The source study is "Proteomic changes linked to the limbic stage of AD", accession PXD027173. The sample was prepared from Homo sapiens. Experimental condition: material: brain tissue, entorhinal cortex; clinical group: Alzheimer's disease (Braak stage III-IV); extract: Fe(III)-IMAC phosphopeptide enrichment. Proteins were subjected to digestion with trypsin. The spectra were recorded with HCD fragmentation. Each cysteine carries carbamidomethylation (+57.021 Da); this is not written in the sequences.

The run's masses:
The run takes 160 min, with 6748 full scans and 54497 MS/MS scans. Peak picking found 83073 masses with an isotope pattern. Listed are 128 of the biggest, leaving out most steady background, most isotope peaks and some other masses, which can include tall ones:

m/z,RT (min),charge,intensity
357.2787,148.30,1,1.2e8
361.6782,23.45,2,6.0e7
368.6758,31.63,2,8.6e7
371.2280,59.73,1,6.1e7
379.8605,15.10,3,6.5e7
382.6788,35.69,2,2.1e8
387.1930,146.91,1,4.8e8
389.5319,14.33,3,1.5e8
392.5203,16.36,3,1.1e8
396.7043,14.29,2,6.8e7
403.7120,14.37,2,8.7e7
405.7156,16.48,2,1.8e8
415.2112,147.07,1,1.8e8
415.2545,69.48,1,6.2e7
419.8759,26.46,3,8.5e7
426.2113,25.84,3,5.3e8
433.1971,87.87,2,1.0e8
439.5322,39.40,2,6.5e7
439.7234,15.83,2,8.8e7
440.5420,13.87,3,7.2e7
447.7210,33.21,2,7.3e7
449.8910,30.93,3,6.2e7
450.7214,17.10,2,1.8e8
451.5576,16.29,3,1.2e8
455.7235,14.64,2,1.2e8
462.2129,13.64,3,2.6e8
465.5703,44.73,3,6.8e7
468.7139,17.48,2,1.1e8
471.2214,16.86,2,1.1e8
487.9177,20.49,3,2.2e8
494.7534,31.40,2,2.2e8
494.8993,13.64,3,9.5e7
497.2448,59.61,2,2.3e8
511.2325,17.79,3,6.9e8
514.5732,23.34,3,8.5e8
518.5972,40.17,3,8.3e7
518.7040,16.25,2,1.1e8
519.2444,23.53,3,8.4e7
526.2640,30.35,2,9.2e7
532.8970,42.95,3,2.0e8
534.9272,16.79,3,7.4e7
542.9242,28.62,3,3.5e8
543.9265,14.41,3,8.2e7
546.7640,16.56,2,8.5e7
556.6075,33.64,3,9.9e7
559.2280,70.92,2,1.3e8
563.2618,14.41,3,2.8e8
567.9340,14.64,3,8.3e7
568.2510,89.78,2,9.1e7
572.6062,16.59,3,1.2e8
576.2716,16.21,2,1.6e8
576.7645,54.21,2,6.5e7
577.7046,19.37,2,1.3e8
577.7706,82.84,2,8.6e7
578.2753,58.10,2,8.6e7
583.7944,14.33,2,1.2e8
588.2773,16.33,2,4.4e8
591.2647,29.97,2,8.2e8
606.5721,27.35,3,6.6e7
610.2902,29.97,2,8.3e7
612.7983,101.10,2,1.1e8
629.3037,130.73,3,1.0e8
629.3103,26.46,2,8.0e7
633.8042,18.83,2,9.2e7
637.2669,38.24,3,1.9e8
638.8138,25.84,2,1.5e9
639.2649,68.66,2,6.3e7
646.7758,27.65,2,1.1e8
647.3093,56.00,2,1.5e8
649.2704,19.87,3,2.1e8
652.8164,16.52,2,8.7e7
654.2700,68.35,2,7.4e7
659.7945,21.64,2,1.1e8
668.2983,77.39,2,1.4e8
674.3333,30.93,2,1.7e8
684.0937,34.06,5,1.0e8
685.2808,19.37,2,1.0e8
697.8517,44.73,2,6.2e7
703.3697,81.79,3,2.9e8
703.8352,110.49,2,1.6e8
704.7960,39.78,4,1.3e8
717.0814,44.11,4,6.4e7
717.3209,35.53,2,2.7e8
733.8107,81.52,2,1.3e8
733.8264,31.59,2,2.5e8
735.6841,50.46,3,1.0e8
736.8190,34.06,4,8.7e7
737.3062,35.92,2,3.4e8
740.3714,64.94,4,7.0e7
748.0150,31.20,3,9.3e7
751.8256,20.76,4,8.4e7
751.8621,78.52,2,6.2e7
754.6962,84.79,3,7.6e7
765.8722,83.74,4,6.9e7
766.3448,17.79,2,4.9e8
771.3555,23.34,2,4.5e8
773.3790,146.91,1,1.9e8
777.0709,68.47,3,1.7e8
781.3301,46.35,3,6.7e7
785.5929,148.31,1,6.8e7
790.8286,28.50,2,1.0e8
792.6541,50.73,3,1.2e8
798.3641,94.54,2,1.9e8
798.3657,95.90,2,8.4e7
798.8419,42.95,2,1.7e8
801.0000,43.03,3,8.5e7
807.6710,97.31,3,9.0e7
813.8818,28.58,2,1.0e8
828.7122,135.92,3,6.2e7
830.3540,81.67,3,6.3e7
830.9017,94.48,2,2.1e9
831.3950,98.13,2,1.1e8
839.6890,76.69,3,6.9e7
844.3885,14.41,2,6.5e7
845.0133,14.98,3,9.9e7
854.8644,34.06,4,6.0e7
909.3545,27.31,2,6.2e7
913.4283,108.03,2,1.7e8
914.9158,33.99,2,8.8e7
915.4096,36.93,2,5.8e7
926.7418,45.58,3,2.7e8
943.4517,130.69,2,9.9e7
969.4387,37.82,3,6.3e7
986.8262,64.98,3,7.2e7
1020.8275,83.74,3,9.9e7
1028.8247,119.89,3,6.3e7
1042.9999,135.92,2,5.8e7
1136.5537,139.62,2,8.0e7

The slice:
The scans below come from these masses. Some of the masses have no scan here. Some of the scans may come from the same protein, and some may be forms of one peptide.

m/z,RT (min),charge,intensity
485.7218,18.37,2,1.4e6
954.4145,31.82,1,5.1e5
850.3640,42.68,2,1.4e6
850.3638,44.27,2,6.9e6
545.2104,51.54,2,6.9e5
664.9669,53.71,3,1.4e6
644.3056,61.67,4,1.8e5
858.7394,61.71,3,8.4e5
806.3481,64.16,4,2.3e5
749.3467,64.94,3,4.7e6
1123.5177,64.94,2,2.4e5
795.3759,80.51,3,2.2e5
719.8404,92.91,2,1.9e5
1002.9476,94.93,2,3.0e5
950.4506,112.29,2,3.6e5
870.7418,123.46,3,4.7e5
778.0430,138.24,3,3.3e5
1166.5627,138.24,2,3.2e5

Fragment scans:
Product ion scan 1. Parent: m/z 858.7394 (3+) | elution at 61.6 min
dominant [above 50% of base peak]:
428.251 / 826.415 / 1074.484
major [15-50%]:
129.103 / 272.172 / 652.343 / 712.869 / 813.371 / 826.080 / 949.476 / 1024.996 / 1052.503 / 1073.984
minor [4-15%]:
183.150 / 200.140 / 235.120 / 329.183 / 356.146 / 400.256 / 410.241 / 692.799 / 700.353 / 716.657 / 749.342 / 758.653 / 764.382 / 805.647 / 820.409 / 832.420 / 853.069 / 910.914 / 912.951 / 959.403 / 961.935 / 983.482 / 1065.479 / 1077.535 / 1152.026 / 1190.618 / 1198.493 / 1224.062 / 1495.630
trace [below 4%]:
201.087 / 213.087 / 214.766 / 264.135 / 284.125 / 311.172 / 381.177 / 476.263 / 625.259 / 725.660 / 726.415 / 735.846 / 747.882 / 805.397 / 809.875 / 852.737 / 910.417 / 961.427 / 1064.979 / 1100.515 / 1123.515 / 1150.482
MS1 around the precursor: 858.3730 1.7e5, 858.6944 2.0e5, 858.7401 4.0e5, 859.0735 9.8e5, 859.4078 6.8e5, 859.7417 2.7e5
Top candidate: KAEVPGATGGDS[+79.9663]PHLQPAEPPGEPR (0.98)
Peaks accounted for: {"b2+": 200.140, "int AE": 201.087, "int PH": 235.120, "y2+": 272.172, "int PGE": 284.125, "b3-H2O+": 311.172, "b3+": 329.183, "int EPPG": 381.177, "a4+": 400.256, "b4-H2O+": 410.241, "b4+": 428.251, "int PHLQ": 476.263, "y6+": 652.343, "b14++": 692.799, "b15-H3PO4++": 700.353, "y13++": 712.869, "b15++": 749.342, "b16-H3PO4++": 764.382, "b16++": 813.371, "parent-H3PO4+++": 826.080, "parent-H3PO4+++ M+1": 826.415, "parent-H2O+++": 852.737, "parent-NH3+++": 853.069, "b19-H3PO4++": 912.951, "y9+": 949.476, "y18++": 961.427, "b19++": 961.935, "b11+": 983.482, "y21-H3PO4++": 1024.996, "b12-H3PO4+": 1052.503, "y21-H2O++": 1064.979, "y21-NH3++": 1065.479, "y21++": 1073.984, "y21++ M+1": 1074.484, "y10+": 1077.535, "y22++": 1123.515, "b12+": 1150.482, "b23++": 1152.026, "y11+": 1190.618}

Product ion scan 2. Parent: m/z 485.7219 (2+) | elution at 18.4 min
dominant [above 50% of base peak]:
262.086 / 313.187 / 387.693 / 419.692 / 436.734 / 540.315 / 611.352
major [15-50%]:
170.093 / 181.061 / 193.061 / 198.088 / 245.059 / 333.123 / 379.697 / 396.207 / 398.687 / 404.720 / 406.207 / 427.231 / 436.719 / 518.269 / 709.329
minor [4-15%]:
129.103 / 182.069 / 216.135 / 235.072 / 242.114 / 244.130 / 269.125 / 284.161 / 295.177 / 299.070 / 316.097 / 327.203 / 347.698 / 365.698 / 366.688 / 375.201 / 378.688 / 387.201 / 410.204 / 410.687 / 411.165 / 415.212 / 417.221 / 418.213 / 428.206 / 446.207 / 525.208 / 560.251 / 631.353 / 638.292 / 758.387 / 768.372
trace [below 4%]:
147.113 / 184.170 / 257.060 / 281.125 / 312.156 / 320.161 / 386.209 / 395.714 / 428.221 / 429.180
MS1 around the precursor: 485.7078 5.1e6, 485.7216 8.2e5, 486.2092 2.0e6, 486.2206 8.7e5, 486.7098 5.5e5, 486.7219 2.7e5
Top candidate: TGT[+79.9663]LTQNR (0.75); else T[+79.9663]GTLTQNR (0.10)
Localization is not certain.
Peaks accounted for under the best match: {"b3-H3PO4+": 242.114, "y7-H3PO4++": 386.209, "y3+": 417.221, "parent-H3PO4++": 436.734, "y4+": 518.269, "y5+": 631.353}

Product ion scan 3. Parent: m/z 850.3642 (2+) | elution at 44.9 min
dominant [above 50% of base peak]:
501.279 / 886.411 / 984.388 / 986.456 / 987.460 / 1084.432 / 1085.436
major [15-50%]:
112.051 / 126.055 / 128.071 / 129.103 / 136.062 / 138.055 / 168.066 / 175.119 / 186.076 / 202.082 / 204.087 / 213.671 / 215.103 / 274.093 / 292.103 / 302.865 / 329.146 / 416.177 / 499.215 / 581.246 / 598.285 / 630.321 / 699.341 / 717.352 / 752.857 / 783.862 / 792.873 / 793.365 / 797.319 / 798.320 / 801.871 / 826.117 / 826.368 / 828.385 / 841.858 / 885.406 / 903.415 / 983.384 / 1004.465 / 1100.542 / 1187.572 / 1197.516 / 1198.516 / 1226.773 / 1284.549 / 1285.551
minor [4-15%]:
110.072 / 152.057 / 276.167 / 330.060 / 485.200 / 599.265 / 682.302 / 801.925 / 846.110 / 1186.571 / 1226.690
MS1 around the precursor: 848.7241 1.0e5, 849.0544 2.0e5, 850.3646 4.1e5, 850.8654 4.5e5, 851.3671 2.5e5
Top candidate: VDNSSLTGES[+79.9663]EPQTR (0.99)
Peaks accounted for: {"y1+": 175.119, "int NS": 202.082, "b2+": 215.103, "y2+": 276.167, "b3+": 329.146, "b4+": 416.177, "b5-H2O+": 485.200, "y4+": 501.279, "b6-H2O+": 598.285, "y10++": 599.265, "y5+": 630.321, "y6+": 797.319, "y7-H3PO4+": 828.385, "parent-NH3++": 841.858, "b9+": 903.415, "y8+": 983.384, "y9-H3PO4+": 986.456, "y9-H3PO4+ M+1": 987.460, "y9+": 1084.432, "y11-H3PO4+": 1186.571, "y10+": 1197.516, "b12-H3PO4+": 1198.516, "y11+": 1284.549, "y11+ M+1": 1285.551}

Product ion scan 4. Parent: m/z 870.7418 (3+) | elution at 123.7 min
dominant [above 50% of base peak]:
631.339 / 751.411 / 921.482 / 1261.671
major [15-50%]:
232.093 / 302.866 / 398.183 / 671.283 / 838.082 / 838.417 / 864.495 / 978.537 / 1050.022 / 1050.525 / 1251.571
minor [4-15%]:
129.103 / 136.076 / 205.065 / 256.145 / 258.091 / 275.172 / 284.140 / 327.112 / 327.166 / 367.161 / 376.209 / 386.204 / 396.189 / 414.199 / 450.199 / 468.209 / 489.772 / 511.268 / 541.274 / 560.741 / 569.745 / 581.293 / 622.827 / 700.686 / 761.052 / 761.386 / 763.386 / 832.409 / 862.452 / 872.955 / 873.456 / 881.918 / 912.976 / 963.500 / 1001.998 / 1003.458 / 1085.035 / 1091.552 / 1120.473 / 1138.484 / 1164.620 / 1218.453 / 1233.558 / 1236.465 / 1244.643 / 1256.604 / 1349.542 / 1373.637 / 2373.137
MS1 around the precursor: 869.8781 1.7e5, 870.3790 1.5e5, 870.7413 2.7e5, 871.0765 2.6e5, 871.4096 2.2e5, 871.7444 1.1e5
Top candidate: SGSLS[+79.9663]PCPPGDTLPWNLPLHEQK (0.98)
Peaks accounted for: {"y1-H2O+": 129.103, "b3+": 232.093, "int PW-CO": 256.145, "int PC": 258.091, "y2+": 275.172, "int PW": 284.140, "b4-H2O+": 327.166, "int PPGD": 367.161, "y6++": 376.209, "y3-H2O+": 386.204, "int PWN": 398.183, "b5-H3PO4+": 414.199, "int PPGDT": 468.209, "y8++": 489.772, "int LPWN": 511.268, "y4+": 541.274, "int PPGDTL": 581.293, "y10-NH3++": 622.827, "y10++": 631.339, "b7-H3PO4+": 671.283, "y6+": 751.411, "parent-H3PO4+++": 838.082, "parent-H3PO4+++ M+1": 838.417, "y7+": 864.495, "y15++": 872.955, "y15++ M+1": 873.456, "y16-NH3++": 912.976, "y16++": 921.482, "y8+": 978.537, "y18++": 1050.022, "y18++ M+1": 1050.525, "b12-H3PO4+": 1138.484, "y9+": 1164.620, "b12-H2O+": 1218.453, "b12+": 1236.465, "y10-NH3+": 1244.643, "b13-H3PO4+": 1251.571, "y10+": 1261.671, "b13+": 1349.542}

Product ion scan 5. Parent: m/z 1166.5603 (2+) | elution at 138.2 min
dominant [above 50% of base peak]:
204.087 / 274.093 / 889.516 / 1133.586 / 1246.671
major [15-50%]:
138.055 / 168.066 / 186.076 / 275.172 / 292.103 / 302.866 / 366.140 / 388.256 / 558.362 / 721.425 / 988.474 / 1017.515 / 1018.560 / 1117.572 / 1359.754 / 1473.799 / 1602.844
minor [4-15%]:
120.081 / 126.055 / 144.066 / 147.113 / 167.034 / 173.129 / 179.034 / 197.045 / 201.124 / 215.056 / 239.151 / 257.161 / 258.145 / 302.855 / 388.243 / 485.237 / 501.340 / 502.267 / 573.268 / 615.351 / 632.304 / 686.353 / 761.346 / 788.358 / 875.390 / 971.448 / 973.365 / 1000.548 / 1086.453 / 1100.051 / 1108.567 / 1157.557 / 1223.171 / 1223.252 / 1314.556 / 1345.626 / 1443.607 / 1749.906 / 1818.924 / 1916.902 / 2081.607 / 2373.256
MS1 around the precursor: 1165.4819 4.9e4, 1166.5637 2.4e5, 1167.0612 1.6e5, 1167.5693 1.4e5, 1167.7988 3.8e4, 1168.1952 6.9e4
Top candidate: SLSQS[+79.9663]FENLLDEPAYGLIQK (0.85); else SLS[+79.9663]QSFENLLDEPAYGLIQK (0.10)
Localization is not certain.
Peaks accounted for under the best match: {"immonium F": 120.081, "y1+": 147.113, "a2+": 173.129, "b2+": 201.124, "y2-H2O+": 257.161, "y2-NH3+": 258.145, "y2+": 275.172, "y3+": 388.256, "b5-H3PO4+": 485.237, "y4+": 501.340, "int PAYGL": 502.267, "y5+": 558.362, "int PAYGLI": 615.351, "b6-H3PO4+": 632.304, "y6+": 721.425, "b7-H3PO4+": 761.346, "b8-H3PO4+": 875.390, "y8+": 889.516, "b8+": 973.365, "b9-H3PO4+": 988.474, "y9-H2O+": 1000.548, "y18-H3PO4++": 1017.515, "y9+": 1018.560, "b9+": 1086.453, "parent-H3PO4++": 1117.572, "y10+": 1133.586, "parent-H2O++": 1157.557, "y11+": 1246.671, "b11+": 1314.556, "b12-H3PO4+": 1345.626, "y12+": 1359.754, "b12+": 1443.607, "y13+": 1473.799, "y14+": 1602.844, "y15+": 1749.906, "y16-H3PO4+": 1818.924, "y16+": 1916.902}

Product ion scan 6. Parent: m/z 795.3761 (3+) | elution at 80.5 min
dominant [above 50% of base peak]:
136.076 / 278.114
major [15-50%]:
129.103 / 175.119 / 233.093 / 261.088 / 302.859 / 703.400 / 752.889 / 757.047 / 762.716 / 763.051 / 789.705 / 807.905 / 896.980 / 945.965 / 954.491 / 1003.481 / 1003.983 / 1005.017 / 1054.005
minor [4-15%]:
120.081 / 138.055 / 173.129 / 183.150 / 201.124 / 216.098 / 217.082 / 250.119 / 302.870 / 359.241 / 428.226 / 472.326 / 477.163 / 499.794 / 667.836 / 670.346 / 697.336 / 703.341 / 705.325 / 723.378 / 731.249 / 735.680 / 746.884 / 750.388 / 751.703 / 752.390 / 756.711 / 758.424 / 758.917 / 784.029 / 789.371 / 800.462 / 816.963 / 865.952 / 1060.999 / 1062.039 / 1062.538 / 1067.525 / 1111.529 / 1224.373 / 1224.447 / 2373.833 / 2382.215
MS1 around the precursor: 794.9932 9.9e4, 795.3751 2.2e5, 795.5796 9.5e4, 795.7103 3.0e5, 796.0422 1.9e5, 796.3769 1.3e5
Top candidate: YNTDCVQGLTHS[+79.9663]KAQEILAR (0.60); else YNTDCVQGLT[+79.9663]HSKAQEILAR (0.40)
Localization is not certain.
Peaks accounted for under the best match: {"immonium Y": 136.076, "y1+": 175.119, "int NT": 216.098, "int TD": 217.082, "a2+": 250.119, "b2-NH3+": 261.088, "b2+": 278.114, "y3+": 359.241, "y4+": 472.326, "b4-NH3+": 477.163, "y13-H3PO4++": 703.400, "y13++": 752.390, "y13++ M+1": 752.889, "parent-H3PO4+++": 762.716, "parent-H3PO4+++ M+1": 763.051, "parent-H2O+++": 789.371, "parent-NH3+++": 789.705, "y7+": 800.462, "y14-NH3++": 807.905, "y15-H3PO4++": 816.963, "y15++": 865.952, "y16-H3PO4++": 896.980, "y16++": 945.965, "y17-H3PO4++": 954.491, "y17++": 1003.481, "y17++ M+1": 1003.983, "y18-H3PO4++": 1005.017, "y18++": 1054.005, "y19-H3PO4++": 1062.039, "y19-H3PO4++ M+1": 1062.538}

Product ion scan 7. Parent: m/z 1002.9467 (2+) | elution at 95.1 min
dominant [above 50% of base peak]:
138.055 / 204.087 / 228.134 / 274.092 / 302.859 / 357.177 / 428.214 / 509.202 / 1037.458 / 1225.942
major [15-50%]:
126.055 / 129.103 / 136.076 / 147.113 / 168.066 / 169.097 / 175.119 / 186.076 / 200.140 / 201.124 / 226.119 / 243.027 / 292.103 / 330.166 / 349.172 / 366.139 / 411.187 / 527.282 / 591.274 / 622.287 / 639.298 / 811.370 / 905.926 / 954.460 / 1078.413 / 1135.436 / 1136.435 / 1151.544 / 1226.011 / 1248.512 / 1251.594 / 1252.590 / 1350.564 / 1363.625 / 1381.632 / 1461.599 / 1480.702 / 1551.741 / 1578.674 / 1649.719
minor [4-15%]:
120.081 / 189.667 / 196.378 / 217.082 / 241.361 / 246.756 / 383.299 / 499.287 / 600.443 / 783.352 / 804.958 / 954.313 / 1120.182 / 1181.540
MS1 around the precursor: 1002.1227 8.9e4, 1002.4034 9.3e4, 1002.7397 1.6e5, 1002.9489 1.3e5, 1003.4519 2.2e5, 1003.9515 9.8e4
Top candidate: NLEAVETLGSTS[+79.9663]TICSDK (0.50); else NLEAVETLGS[+79.9663]TSTICSDK (0.20); else NLEAVETLGSTST[+79.9663]ICSDK (0.20); else NLEAVETLGST[+79.9663]STICSDK (0.10)
Localization is not certain.
Peaks accounted for under the best match: {"y1-H2O+": 129.103, "y1+": 147.113, "a2+": 200.140, "b2+": 228.134, "int VET": 330.166, "y3+": 349.172, "b3+": 357.177, "b4-NH3+": 411.187, "b4+": 428.214, "a5+": 499.287, "y4+": 509.202, "b5+": 527.282, "y5+": 622.287, "b6-NH3+": 639.298, "y10-H3PO4+": 1037.458, "y9+": 1078.413, "y10+": 1135.436, "y11+": 1248.512, "y12-H3PO4+": 1251.594}

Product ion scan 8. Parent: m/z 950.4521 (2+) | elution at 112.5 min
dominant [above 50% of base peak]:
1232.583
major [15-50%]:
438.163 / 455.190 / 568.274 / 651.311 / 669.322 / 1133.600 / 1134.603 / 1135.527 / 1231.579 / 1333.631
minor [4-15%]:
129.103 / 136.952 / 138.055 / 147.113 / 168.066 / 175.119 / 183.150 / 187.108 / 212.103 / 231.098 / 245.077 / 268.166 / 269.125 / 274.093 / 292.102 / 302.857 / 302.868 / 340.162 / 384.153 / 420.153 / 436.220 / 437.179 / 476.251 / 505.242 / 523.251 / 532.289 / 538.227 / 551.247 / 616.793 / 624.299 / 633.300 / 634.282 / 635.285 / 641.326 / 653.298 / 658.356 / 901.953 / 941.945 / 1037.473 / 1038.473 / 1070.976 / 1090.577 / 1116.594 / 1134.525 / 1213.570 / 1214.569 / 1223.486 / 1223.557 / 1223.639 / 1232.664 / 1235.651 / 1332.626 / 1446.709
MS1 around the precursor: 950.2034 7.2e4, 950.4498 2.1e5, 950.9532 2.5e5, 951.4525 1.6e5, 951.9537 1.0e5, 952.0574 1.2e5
Top candidate: DGPNALTPPPTT[+79.9663]PEWVK (0.80); else DGPNALTPPPT[+79.9663]TPEWVK (0.15)
Localization is not certain.
Peaks accounted for under the best match: {"y1-H2O+": 129.103, "y1+": 147.113, "int GPN": 269.125, "int GPNA": 340.162, "b4+": 384.153, "b5-H2O+": 437.179, "b5-NH3+": 438.163, "b5+": 455.190, "b6-NH3+": 551.247, "b6+": 568.274, "y5-NH3+": 641.326, "b7-H2O+": 651.311, "y5+": 658.356, "b7+": 669.322, "parent-NH3++": 941.945, "y8+": 1037.473, "y8+ M+1": 1038.473, "y10-H3PO4+": 1133.600, "y9+": 1134.525, "y10-H2O+": 1213.570, "y10+": 1231.579, "y11+": 1332.626}

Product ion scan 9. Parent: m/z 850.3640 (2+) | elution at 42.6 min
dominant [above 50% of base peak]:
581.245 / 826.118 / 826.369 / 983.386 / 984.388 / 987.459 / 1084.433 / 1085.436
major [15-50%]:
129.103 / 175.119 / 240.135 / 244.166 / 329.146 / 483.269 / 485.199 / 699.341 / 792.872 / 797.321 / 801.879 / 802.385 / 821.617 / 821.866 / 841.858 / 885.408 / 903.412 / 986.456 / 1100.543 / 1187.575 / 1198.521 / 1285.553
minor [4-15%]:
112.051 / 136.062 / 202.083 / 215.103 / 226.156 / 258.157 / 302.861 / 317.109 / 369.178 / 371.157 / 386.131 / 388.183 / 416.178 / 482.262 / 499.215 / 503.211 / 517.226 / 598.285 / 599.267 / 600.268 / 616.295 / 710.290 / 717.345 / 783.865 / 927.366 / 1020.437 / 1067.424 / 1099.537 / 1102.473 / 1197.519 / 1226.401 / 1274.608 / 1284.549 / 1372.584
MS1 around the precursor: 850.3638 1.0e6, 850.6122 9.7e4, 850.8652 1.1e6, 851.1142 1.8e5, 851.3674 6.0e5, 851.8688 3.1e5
The same precursor as scan 3, but 2 min earlier. A modification may sit on another residue here, which would move the fragments between the two sites. Shared peaks include scan 3's b9+, y1+, y6+, y8+, y9+, y10+, y10++ and y11+.
Top candidate: VDNSSLTGESEPQT[+79.9663]R (0.99)
Peaks accounted for: {"y1+": 175.119, "int NS": 202.083, "b2+": 215.103, "y2-H3PO4+": 258.157, "int DNS": 317.109, "b3+": 329.146, "a4+": 388.183, "b4+": 416.178, "y4-H3PO4+": 483.269, "b5-H2O+": 485.199, "b5+": 503.211, "y4+": 581.245, "b6-H2O+": 598.285, "y10++": 599.267, "b6+": 616.295, "y5+": 710.290, "b7+": 717.345, "y6+": 797.321, "parent-NH3++": 841.858, "b9+": 903.412, "y8+": 983.386, "y9-H3PO4+": 986.456, "y9+": 1084.433, "y10-H3PO4+": 1099.537, "y10-H3PO4+ M+1": 1100.543, "y10+": 1197.519, "b12-H2O+": 1198.521, "y11+": 1284.549}

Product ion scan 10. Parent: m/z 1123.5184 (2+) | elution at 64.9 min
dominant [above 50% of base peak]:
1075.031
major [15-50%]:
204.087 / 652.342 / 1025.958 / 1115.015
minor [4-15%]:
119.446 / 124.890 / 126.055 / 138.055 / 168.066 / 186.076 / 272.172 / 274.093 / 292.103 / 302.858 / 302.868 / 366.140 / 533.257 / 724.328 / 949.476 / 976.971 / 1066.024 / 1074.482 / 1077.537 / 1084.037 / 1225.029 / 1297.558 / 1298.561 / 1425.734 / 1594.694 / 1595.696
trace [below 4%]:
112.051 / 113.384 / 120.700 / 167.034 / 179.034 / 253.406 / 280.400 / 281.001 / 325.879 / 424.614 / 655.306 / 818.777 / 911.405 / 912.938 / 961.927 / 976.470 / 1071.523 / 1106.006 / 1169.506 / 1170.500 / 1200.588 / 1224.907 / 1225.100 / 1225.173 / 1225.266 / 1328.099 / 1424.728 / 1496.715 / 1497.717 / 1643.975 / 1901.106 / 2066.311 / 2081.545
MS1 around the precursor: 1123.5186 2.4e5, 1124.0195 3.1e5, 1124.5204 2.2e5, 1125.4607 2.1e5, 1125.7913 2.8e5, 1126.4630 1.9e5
Compared with scan 1, this peptide measures about 328.17 Da lighter. Recurring here: that scan's y2+, y6+, y9+ and y10+. Shifted by that mass: that scan's b11+ to 655.306 (b8+ here).
Top candidate: VPGATGGDS[+79.9663]PHLQPAEPPGEPR (0.90)
Peaks accounted for: {"y2+": 272.172, "y6+": 652.342, "b8+": 655.306, "b9-H3PO4+": 724.328, "y9+": 949.476, "y20-H3PO4++": 976.470, "b12-H3PO4+": 1071.523, "y10+": 1077.537, "parent-NH3++": 1115.015, "b12+": 1169.506, "b12+ M+1": 1170.500, "b13+": 1297.558, "b13+ M+1": 1298.561, "y13+": 1424.728, "b16-H3PO4+": 1496.715, "b16-H3PO4+ M+1": 1497.717, "b16+": 1594.694}

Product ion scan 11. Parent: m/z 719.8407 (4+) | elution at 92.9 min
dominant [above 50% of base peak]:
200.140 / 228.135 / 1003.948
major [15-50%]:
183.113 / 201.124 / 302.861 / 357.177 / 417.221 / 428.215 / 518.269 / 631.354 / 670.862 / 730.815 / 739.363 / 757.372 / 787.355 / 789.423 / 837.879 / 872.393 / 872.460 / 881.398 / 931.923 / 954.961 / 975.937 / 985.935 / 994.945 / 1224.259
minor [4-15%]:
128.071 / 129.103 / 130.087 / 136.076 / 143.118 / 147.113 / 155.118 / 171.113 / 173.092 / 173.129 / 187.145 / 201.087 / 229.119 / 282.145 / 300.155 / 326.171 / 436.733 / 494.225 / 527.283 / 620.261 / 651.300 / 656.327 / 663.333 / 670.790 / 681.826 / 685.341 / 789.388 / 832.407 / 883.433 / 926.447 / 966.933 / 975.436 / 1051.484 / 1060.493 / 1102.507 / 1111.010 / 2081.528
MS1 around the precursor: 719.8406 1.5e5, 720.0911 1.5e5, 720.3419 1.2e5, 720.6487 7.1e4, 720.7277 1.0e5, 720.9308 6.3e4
Top candidate: NLEAVETLGSTSTICSDKT[+79.9663]GTLTQNR (0.70); else NLEAVETLGSTSTICS[+79.9663]DKTGTLTQNR (0.25)
Localization is not certain.
Peaks accounted for under the best match: {"int AV-CO": 143.118, "int AV": 171.113, "int EA-CO": 173.092, "a2+": 200.140, "int EA": 201.087, "int VE-CO": 201.124, "b2+": 228.135, "int VE": 229.119, "int EAV-H2O": 282.145, "int EAV": 300.155, "b3+": 357.177, "y3+": 417.221, "b4+": 428.215, "y8-H3PO4++": 436.733, "y4+": 518.269, "b5+": 527.283, "y5+": 631.354, "b6+": 656.327, "y12-H3PO4++": 681.826, "y12++": 730.815, "b7-H2O+": 739.363, "b7+": 757.372, "y13++": 787.355, "y7+": 789.423, "y15-H3PO4++": 832.407, "y14++": 837.879, "y15-H2O++": 872.393, "y8-H3PO4+": 872.460, "y15++": 881.398, "y17-H3PO4++": 926.447, "y16++": 931.923, "y18-H3PO4++": 954.961, "y17++": 975.436, "y17++ M+1": 975.937, "y18-H2O++": 994.945, "y18++": 1003.948, "y19-H2O++": 1051.484, "y19++": 1060.493, "y20-NH3++": 1102.507, "y20++": 1111.010}

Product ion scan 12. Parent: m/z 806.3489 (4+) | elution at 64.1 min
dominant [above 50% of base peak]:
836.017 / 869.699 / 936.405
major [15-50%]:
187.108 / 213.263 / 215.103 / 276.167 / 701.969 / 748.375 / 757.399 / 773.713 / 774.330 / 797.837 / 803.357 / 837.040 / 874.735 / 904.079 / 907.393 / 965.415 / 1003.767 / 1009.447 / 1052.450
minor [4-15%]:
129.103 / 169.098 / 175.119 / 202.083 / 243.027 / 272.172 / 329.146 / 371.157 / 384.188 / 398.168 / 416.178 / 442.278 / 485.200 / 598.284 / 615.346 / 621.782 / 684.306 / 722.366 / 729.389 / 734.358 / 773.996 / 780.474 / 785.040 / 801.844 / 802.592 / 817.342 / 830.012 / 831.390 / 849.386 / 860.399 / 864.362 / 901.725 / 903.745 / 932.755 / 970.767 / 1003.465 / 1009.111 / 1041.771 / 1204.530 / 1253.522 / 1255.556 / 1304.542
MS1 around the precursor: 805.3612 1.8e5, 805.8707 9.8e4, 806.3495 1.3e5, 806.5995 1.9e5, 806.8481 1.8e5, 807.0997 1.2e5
Compared with scan 3, the neutral mass is about 1522.65 Da heavier. Shared peaks include that scan's b2+, b3+, b4+, y1+ and y2+.
Top candidate: VDNSSLTGESEPQT[+79.9663]RSPDCTHDNPLETR (0.50); else VDNSSLTGESEPQTRS[+79.9663]PDCTHDNPLETR (0.45)
Localization is not certain.
Peaks accounted for under the best match: {"y1+": 175.119, "a2+": 187.108, "int NS": 202.083, "b2+": 215.103, "y2+": 276.167, "b3+": 329.146, "b4-H2O+": 398.168, "b4+": 416.178, "b5-H2O+": 485.200, "b6-H2O+": 598.284, "y5+": 615.346, "y10++": 621.782, "y17+++": 701.969, "y6+": 729.389, "y19+++": 773.996, "y19+++ M+1": 774.330, "parent-H2O++++": 801.844, "y21+++": 836.017, "y14++": 849.386, "y22+++": 869.699, "y23+++": 907.393, "y24+++": 936.405, "y25+++": 965.415, "y17-H3PO4++": 1003.465, "y27+++": 1041.771, "y17++": 1052.450, "y21-H3PO4++": 1204.530, "y21++": 1253.522}

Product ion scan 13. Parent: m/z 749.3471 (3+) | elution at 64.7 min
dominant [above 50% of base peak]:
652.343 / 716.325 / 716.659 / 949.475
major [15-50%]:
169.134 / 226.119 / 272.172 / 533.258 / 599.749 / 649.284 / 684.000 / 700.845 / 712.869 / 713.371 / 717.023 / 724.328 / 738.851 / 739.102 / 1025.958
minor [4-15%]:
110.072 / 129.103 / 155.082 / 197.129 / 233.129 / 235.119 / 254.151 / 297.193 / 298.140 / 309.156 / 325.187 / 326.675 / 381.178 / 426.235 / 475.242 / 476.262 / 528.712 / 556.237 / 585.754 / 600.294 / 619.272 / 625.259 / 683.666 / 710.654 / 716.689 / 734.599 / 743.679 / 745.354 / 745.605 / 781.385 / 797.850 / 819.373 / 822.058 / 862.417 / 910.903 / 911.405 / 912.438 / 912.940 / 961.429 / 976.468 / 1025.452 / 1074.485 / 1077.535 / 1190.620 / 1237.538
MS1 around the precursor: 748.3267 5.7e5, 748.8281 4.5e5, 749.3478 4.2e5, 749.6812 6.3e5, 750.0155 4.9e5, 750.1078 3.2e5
Same neutral mass as scan 10, at another charge and at about the same time. The peaks in common include scan 10's y2+, y6+, y9+ and y10+.
Top candidate: VPGATGGDS[+79.9663]PHLQPAEPPGEPR (0.99)
Peaks accounted for: {"immonium H": 110.072, "int PG": 155.082, "a2+": 169.134, "b2+": 197.129, "int QP": 226.119, "int PH": 235.119, "b3+": 254.151, "y2+": 272.172, "a4+": 297.193, "int PAE": 298.140, "b4+": 325.187, "y6++": 326.675, "int EPPG": 381.178, "b5+": 426.235, "y9++": 475.242, "int PHLQ": 476.262, "b11++": 528.712, "b13-H3PO4++": 600.294, "b13++": 649.284, "y6+": 652.343, "y13++": 712.869, "y13++ M+1": 713.371, "y21+++": 716.325, "y21+++ M+1": 716.659, "parent-H3PO4+++": 716.689, "b9-H3PO4+": 724.328, "parent-NH3+++": 743.679, "y7+": 781.385, "b16++": 797.850, "y17++": 910.903, "y17++ M+1": 911.405, "y18-H3PO4++": 912.438, "y18-H3PO4++ M+1": 912.940, "y9+": 949.475, "y18++": 961.429, "y20-H3PO4++": 976.468, "y20++": 1025.452, "y20++ M+1": 1025.958, "y10+": 1077.535, "y11+": 1190.620}

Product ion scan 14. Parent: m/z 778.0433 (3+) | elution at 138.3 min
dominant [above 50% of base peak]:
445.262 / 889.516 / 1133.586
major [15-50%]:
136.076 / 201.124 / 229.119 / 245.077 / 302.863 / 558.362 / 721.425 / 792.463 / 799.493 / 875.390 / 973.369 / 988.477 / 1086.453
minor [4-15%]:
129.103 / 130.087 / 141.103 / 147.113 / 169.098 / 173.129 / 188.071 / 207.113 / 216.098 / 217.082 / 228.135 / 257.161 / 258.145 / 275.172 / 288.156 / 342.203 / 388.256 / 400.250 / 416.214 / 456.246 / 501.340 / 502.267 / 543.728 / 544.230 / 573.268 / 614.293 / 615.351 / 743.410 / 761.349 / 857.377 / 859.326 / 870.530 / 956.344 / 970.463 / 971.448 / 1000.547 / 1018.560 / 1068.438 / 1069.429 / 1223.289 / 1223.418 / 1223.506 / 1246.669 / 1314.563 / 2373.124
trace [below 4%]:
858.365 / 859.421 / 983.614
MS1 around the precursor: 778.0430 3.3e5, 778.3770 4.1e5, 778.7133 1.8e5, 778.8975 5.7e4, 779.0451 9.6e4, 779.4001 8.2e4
Same neutral mass as scan 5, at another charge and at about the same time. Shared peaks include scan 5's y3+, y4+, y5+, y6+, y8+, y9+, y10+ and y11+.
Top candidate: SLSQS[+79.9663]FENLLDEPAYGLIQK (0.98)
Peaks accounted for: {"y1-H2O+": 129.103, "y1-NH3+": 130.087, "immonium Y": 136.076, "int PA-CO": 141.103, "y1+": 147.113, "int PA": 169.098, "a2+": 173.129, "b2+": 201.124, "int SQ": 216.098, "int DE-CO": 217.082, "int NL": 228.135, "int LD": 229.119, "int DE": 245.077, "y2-H2O+": 257.161, "y2-NH3+": 258.145, "y2+": 275.172, "b3+": 288.156, "int LLD": 342.203, "y3+": 388.256, "b4+": 416.214, "y8++": 445.262, "int NLLD": 456.246, "y4+": 501.340, "int PAYGL": 502.267, "y5+": 558.362, "int PAYGLI": 615.351, "y6+": 721.425, "b7-H3PO4+": 761.349, "y7+": 792.463, "b7+": 859.326, "b8-H3PO4+": 875.390, "y8+": 889.516, "b8-NH3+": 956.344, "b8+": 973.369, "b9-H3PO4+": 988.477, "y9-H2O+": 1000.547, "y9+": 1018.560, "b9-H2O+": 1068.438, "b9-NH3+": 1069.429, "b9+": 1086.453, "y10+": 1133.586, "y11+": 1246.669, "b11+": 1314.563}

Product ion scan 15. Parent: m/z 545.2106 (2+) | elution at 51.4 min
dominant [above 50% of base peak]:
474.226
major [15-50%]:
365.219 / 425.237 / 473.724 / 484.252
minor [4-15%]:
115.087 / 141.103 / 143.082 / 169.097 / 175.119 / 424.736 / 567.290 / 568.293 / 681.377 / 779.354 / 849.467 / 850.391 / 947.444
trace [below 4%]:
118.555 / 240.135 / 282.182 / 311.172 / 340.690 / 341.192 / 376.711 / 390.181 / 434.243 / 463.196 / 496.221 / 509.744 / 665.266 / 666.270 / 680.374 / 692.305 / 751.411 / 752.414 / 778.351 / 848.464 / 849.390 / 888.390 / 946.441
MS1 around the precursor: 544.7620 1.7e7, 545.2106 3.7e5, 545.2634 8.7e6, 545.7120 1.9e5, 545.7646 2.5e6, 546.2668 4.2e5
Top candidate: MS[+79.9663]VEEVCR (0.90)
Peaks accounted for: {"y1+": 175.119, "parent-H3PO4++": 496.221, "y5+": 692.305}

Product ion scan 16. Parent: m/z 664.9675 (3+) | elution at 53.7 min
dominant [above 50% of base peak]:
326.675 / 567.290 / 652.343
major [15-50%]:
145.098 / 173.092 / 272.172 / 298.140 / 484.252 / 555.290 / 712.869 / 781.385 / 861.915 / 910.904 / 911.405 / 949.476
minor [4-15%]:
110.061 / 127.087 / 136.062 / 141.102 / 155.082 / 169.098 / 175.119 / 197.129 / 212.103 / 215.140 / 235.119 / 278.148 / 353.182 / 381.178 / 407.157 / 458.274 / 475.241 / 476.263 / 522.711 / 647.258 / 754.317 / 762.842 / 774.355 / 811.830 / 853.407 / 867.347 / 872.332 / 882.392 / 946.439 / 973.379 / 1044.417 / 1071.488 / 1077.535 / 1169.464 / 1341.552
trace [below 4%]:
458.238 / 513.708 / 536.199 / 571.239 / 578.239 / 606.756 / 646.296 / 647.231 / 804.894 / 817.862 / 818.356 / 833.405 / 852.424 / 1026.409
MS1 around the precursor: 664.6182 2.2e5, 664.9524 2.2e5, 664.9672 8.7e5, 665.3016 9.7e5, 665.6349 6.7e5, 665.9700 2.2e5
Against scan 13, this peptide measures about 253.14 Da lighter. Shared peaks include scan 13's y6+, y6++, y7+, y9+, y9++, y10+, y13++ and y17++. Moved by the same mass, divided by the ion's charge: that scan's b5+ to 173.092 (b2+ here), b13++ to 522.711 (b10++ here).
Top candidate: ATGGDS[+79.9663]PHLQPAEPPGEPR (0.99)
Peaks accounted for: {"int PA-CO": 141.102, "a2+": 145.098, "b2-H2O+": 155.082, "int PA": 169.098, "b2+": 173.092, "y1+": 175.119, "b3-H2O+": 212.103, "int PH": 235.119, "y2+": 272.172, "y5++": 278.148, "int PAE": 298.140, "y6++": 326.675, "int EPPG": 381.178, "y4+": 458.238, "y9++": 475.241, "int PHLQ": 476.263, "b10-H2O++": 513.708, "b10++": 522.711, "y5+": 555.290, "b11++": 571.239, "b12++": 606.756, "y6+": 652.343, "y13++": 712.869, "y7+": 781.385, "y15-H3PO4++": 804.894, "y16-H3PO4++": 833.405, "y8+": 852.424, "y17-H3PO4++": 861.915, "y16++": 882.392, "y17++": 910.904, "y17++ M+1": 911.405, "b10-H3PO4+": 946.439, "y9+": 949.476, "b10-H2O+": 1026.409, "b10+": 1044.417, "y10+": 1077.535, "b13+": 1341.552}

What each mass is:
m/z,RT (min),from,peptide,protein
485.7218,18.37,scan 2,TGT[+79.9663]LTQNR (site uncertain),ATP1A3 (or a close relative)
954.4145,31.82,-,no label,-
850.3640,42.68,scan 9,VDNSSLTGESEPQT[+79.9663]R,ATP1A3 (or a close relative)
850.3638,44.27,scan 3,VDNSSLTGES[+79.9663]EPQTR,ATP1A3 (or a close relative)
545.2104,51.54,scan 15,MS[+79.9663]VEEVCR,ATP1A3
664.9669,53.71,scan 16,ATGGDS[+79.9663]PHLQPAEPPGEPR,MYEF2
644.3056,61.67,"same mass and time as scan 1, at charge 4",KAEVPGATGGDS[+79.9663]PHLQPAEPPGEPR,MYEF2
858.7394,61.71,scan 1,KAEVPGATGGDS[+79.9663]PHLQPAEPPGEPR,MYEF2
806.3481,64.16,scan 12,VDNSSLTGESEPQT[+79.9663]RSPDCTHDNPLETR (site uncertain),ATP1A3
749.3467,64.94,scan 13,VPGATGGDS[+79.9663]PHLQPAEPPGEPR,MYEF2
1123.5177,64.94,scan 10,VPGATGGDS[+79.9663]PHLQPAEPPGEPR,MYEF2
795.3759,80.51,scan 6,YNTDCVQGLTHS[+79.9663]KAQEILAR (site uncertain),ATP1A3
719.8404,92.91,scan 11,NLEAVETLGSTSTICSDKT[+79.9663]GTLTQNR (site uncertain),ATP1A3 (or a close relative)
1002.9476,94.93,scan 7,NLEAVETLGSTS[+79.9663]TICSDK (site uncertain),ATP1A3 (or a close relative)
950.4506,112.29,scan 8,DGPNALTPPPTT[+79.9663]PEWVK (site uncertain),ATP1A3 (or a close relative)
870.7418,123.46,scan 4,SGSLS[+79.9663]PCPPGDTLPWNLPLHEQK,MACF1
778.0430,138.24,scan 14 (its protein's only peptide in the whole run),SLSQS[+79.9663]FENLLDEPAYGLIQK,TBC1D15 (or a close relative) (rests on one peptide)
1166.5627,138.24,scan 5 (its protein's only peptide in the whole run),SLSQS[+79.9663]FENLLDEPAYGLIQK (site uncertain),TBC1D15 (or a close relative) (rests on one peptide)

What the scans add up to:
- Scans 1, 10, 13 and 16: 3 peptides of Myelin expression factor 2 (MYEF2, Q9P2K5). These scans cover residues 6-30 of its 600 residues.
- Scans 2, 3, 6, 7, 8, 9, 11, 12 and 15: 8 peptides of Sodium/potassium-transporting ATPase subunit alpha-3 (ATP1A3, P13637). These scans cover residues 36-43, 45-81, 203-230 and 350-375 of its 1013 residues. 5 of the peptides could also come from a close relative.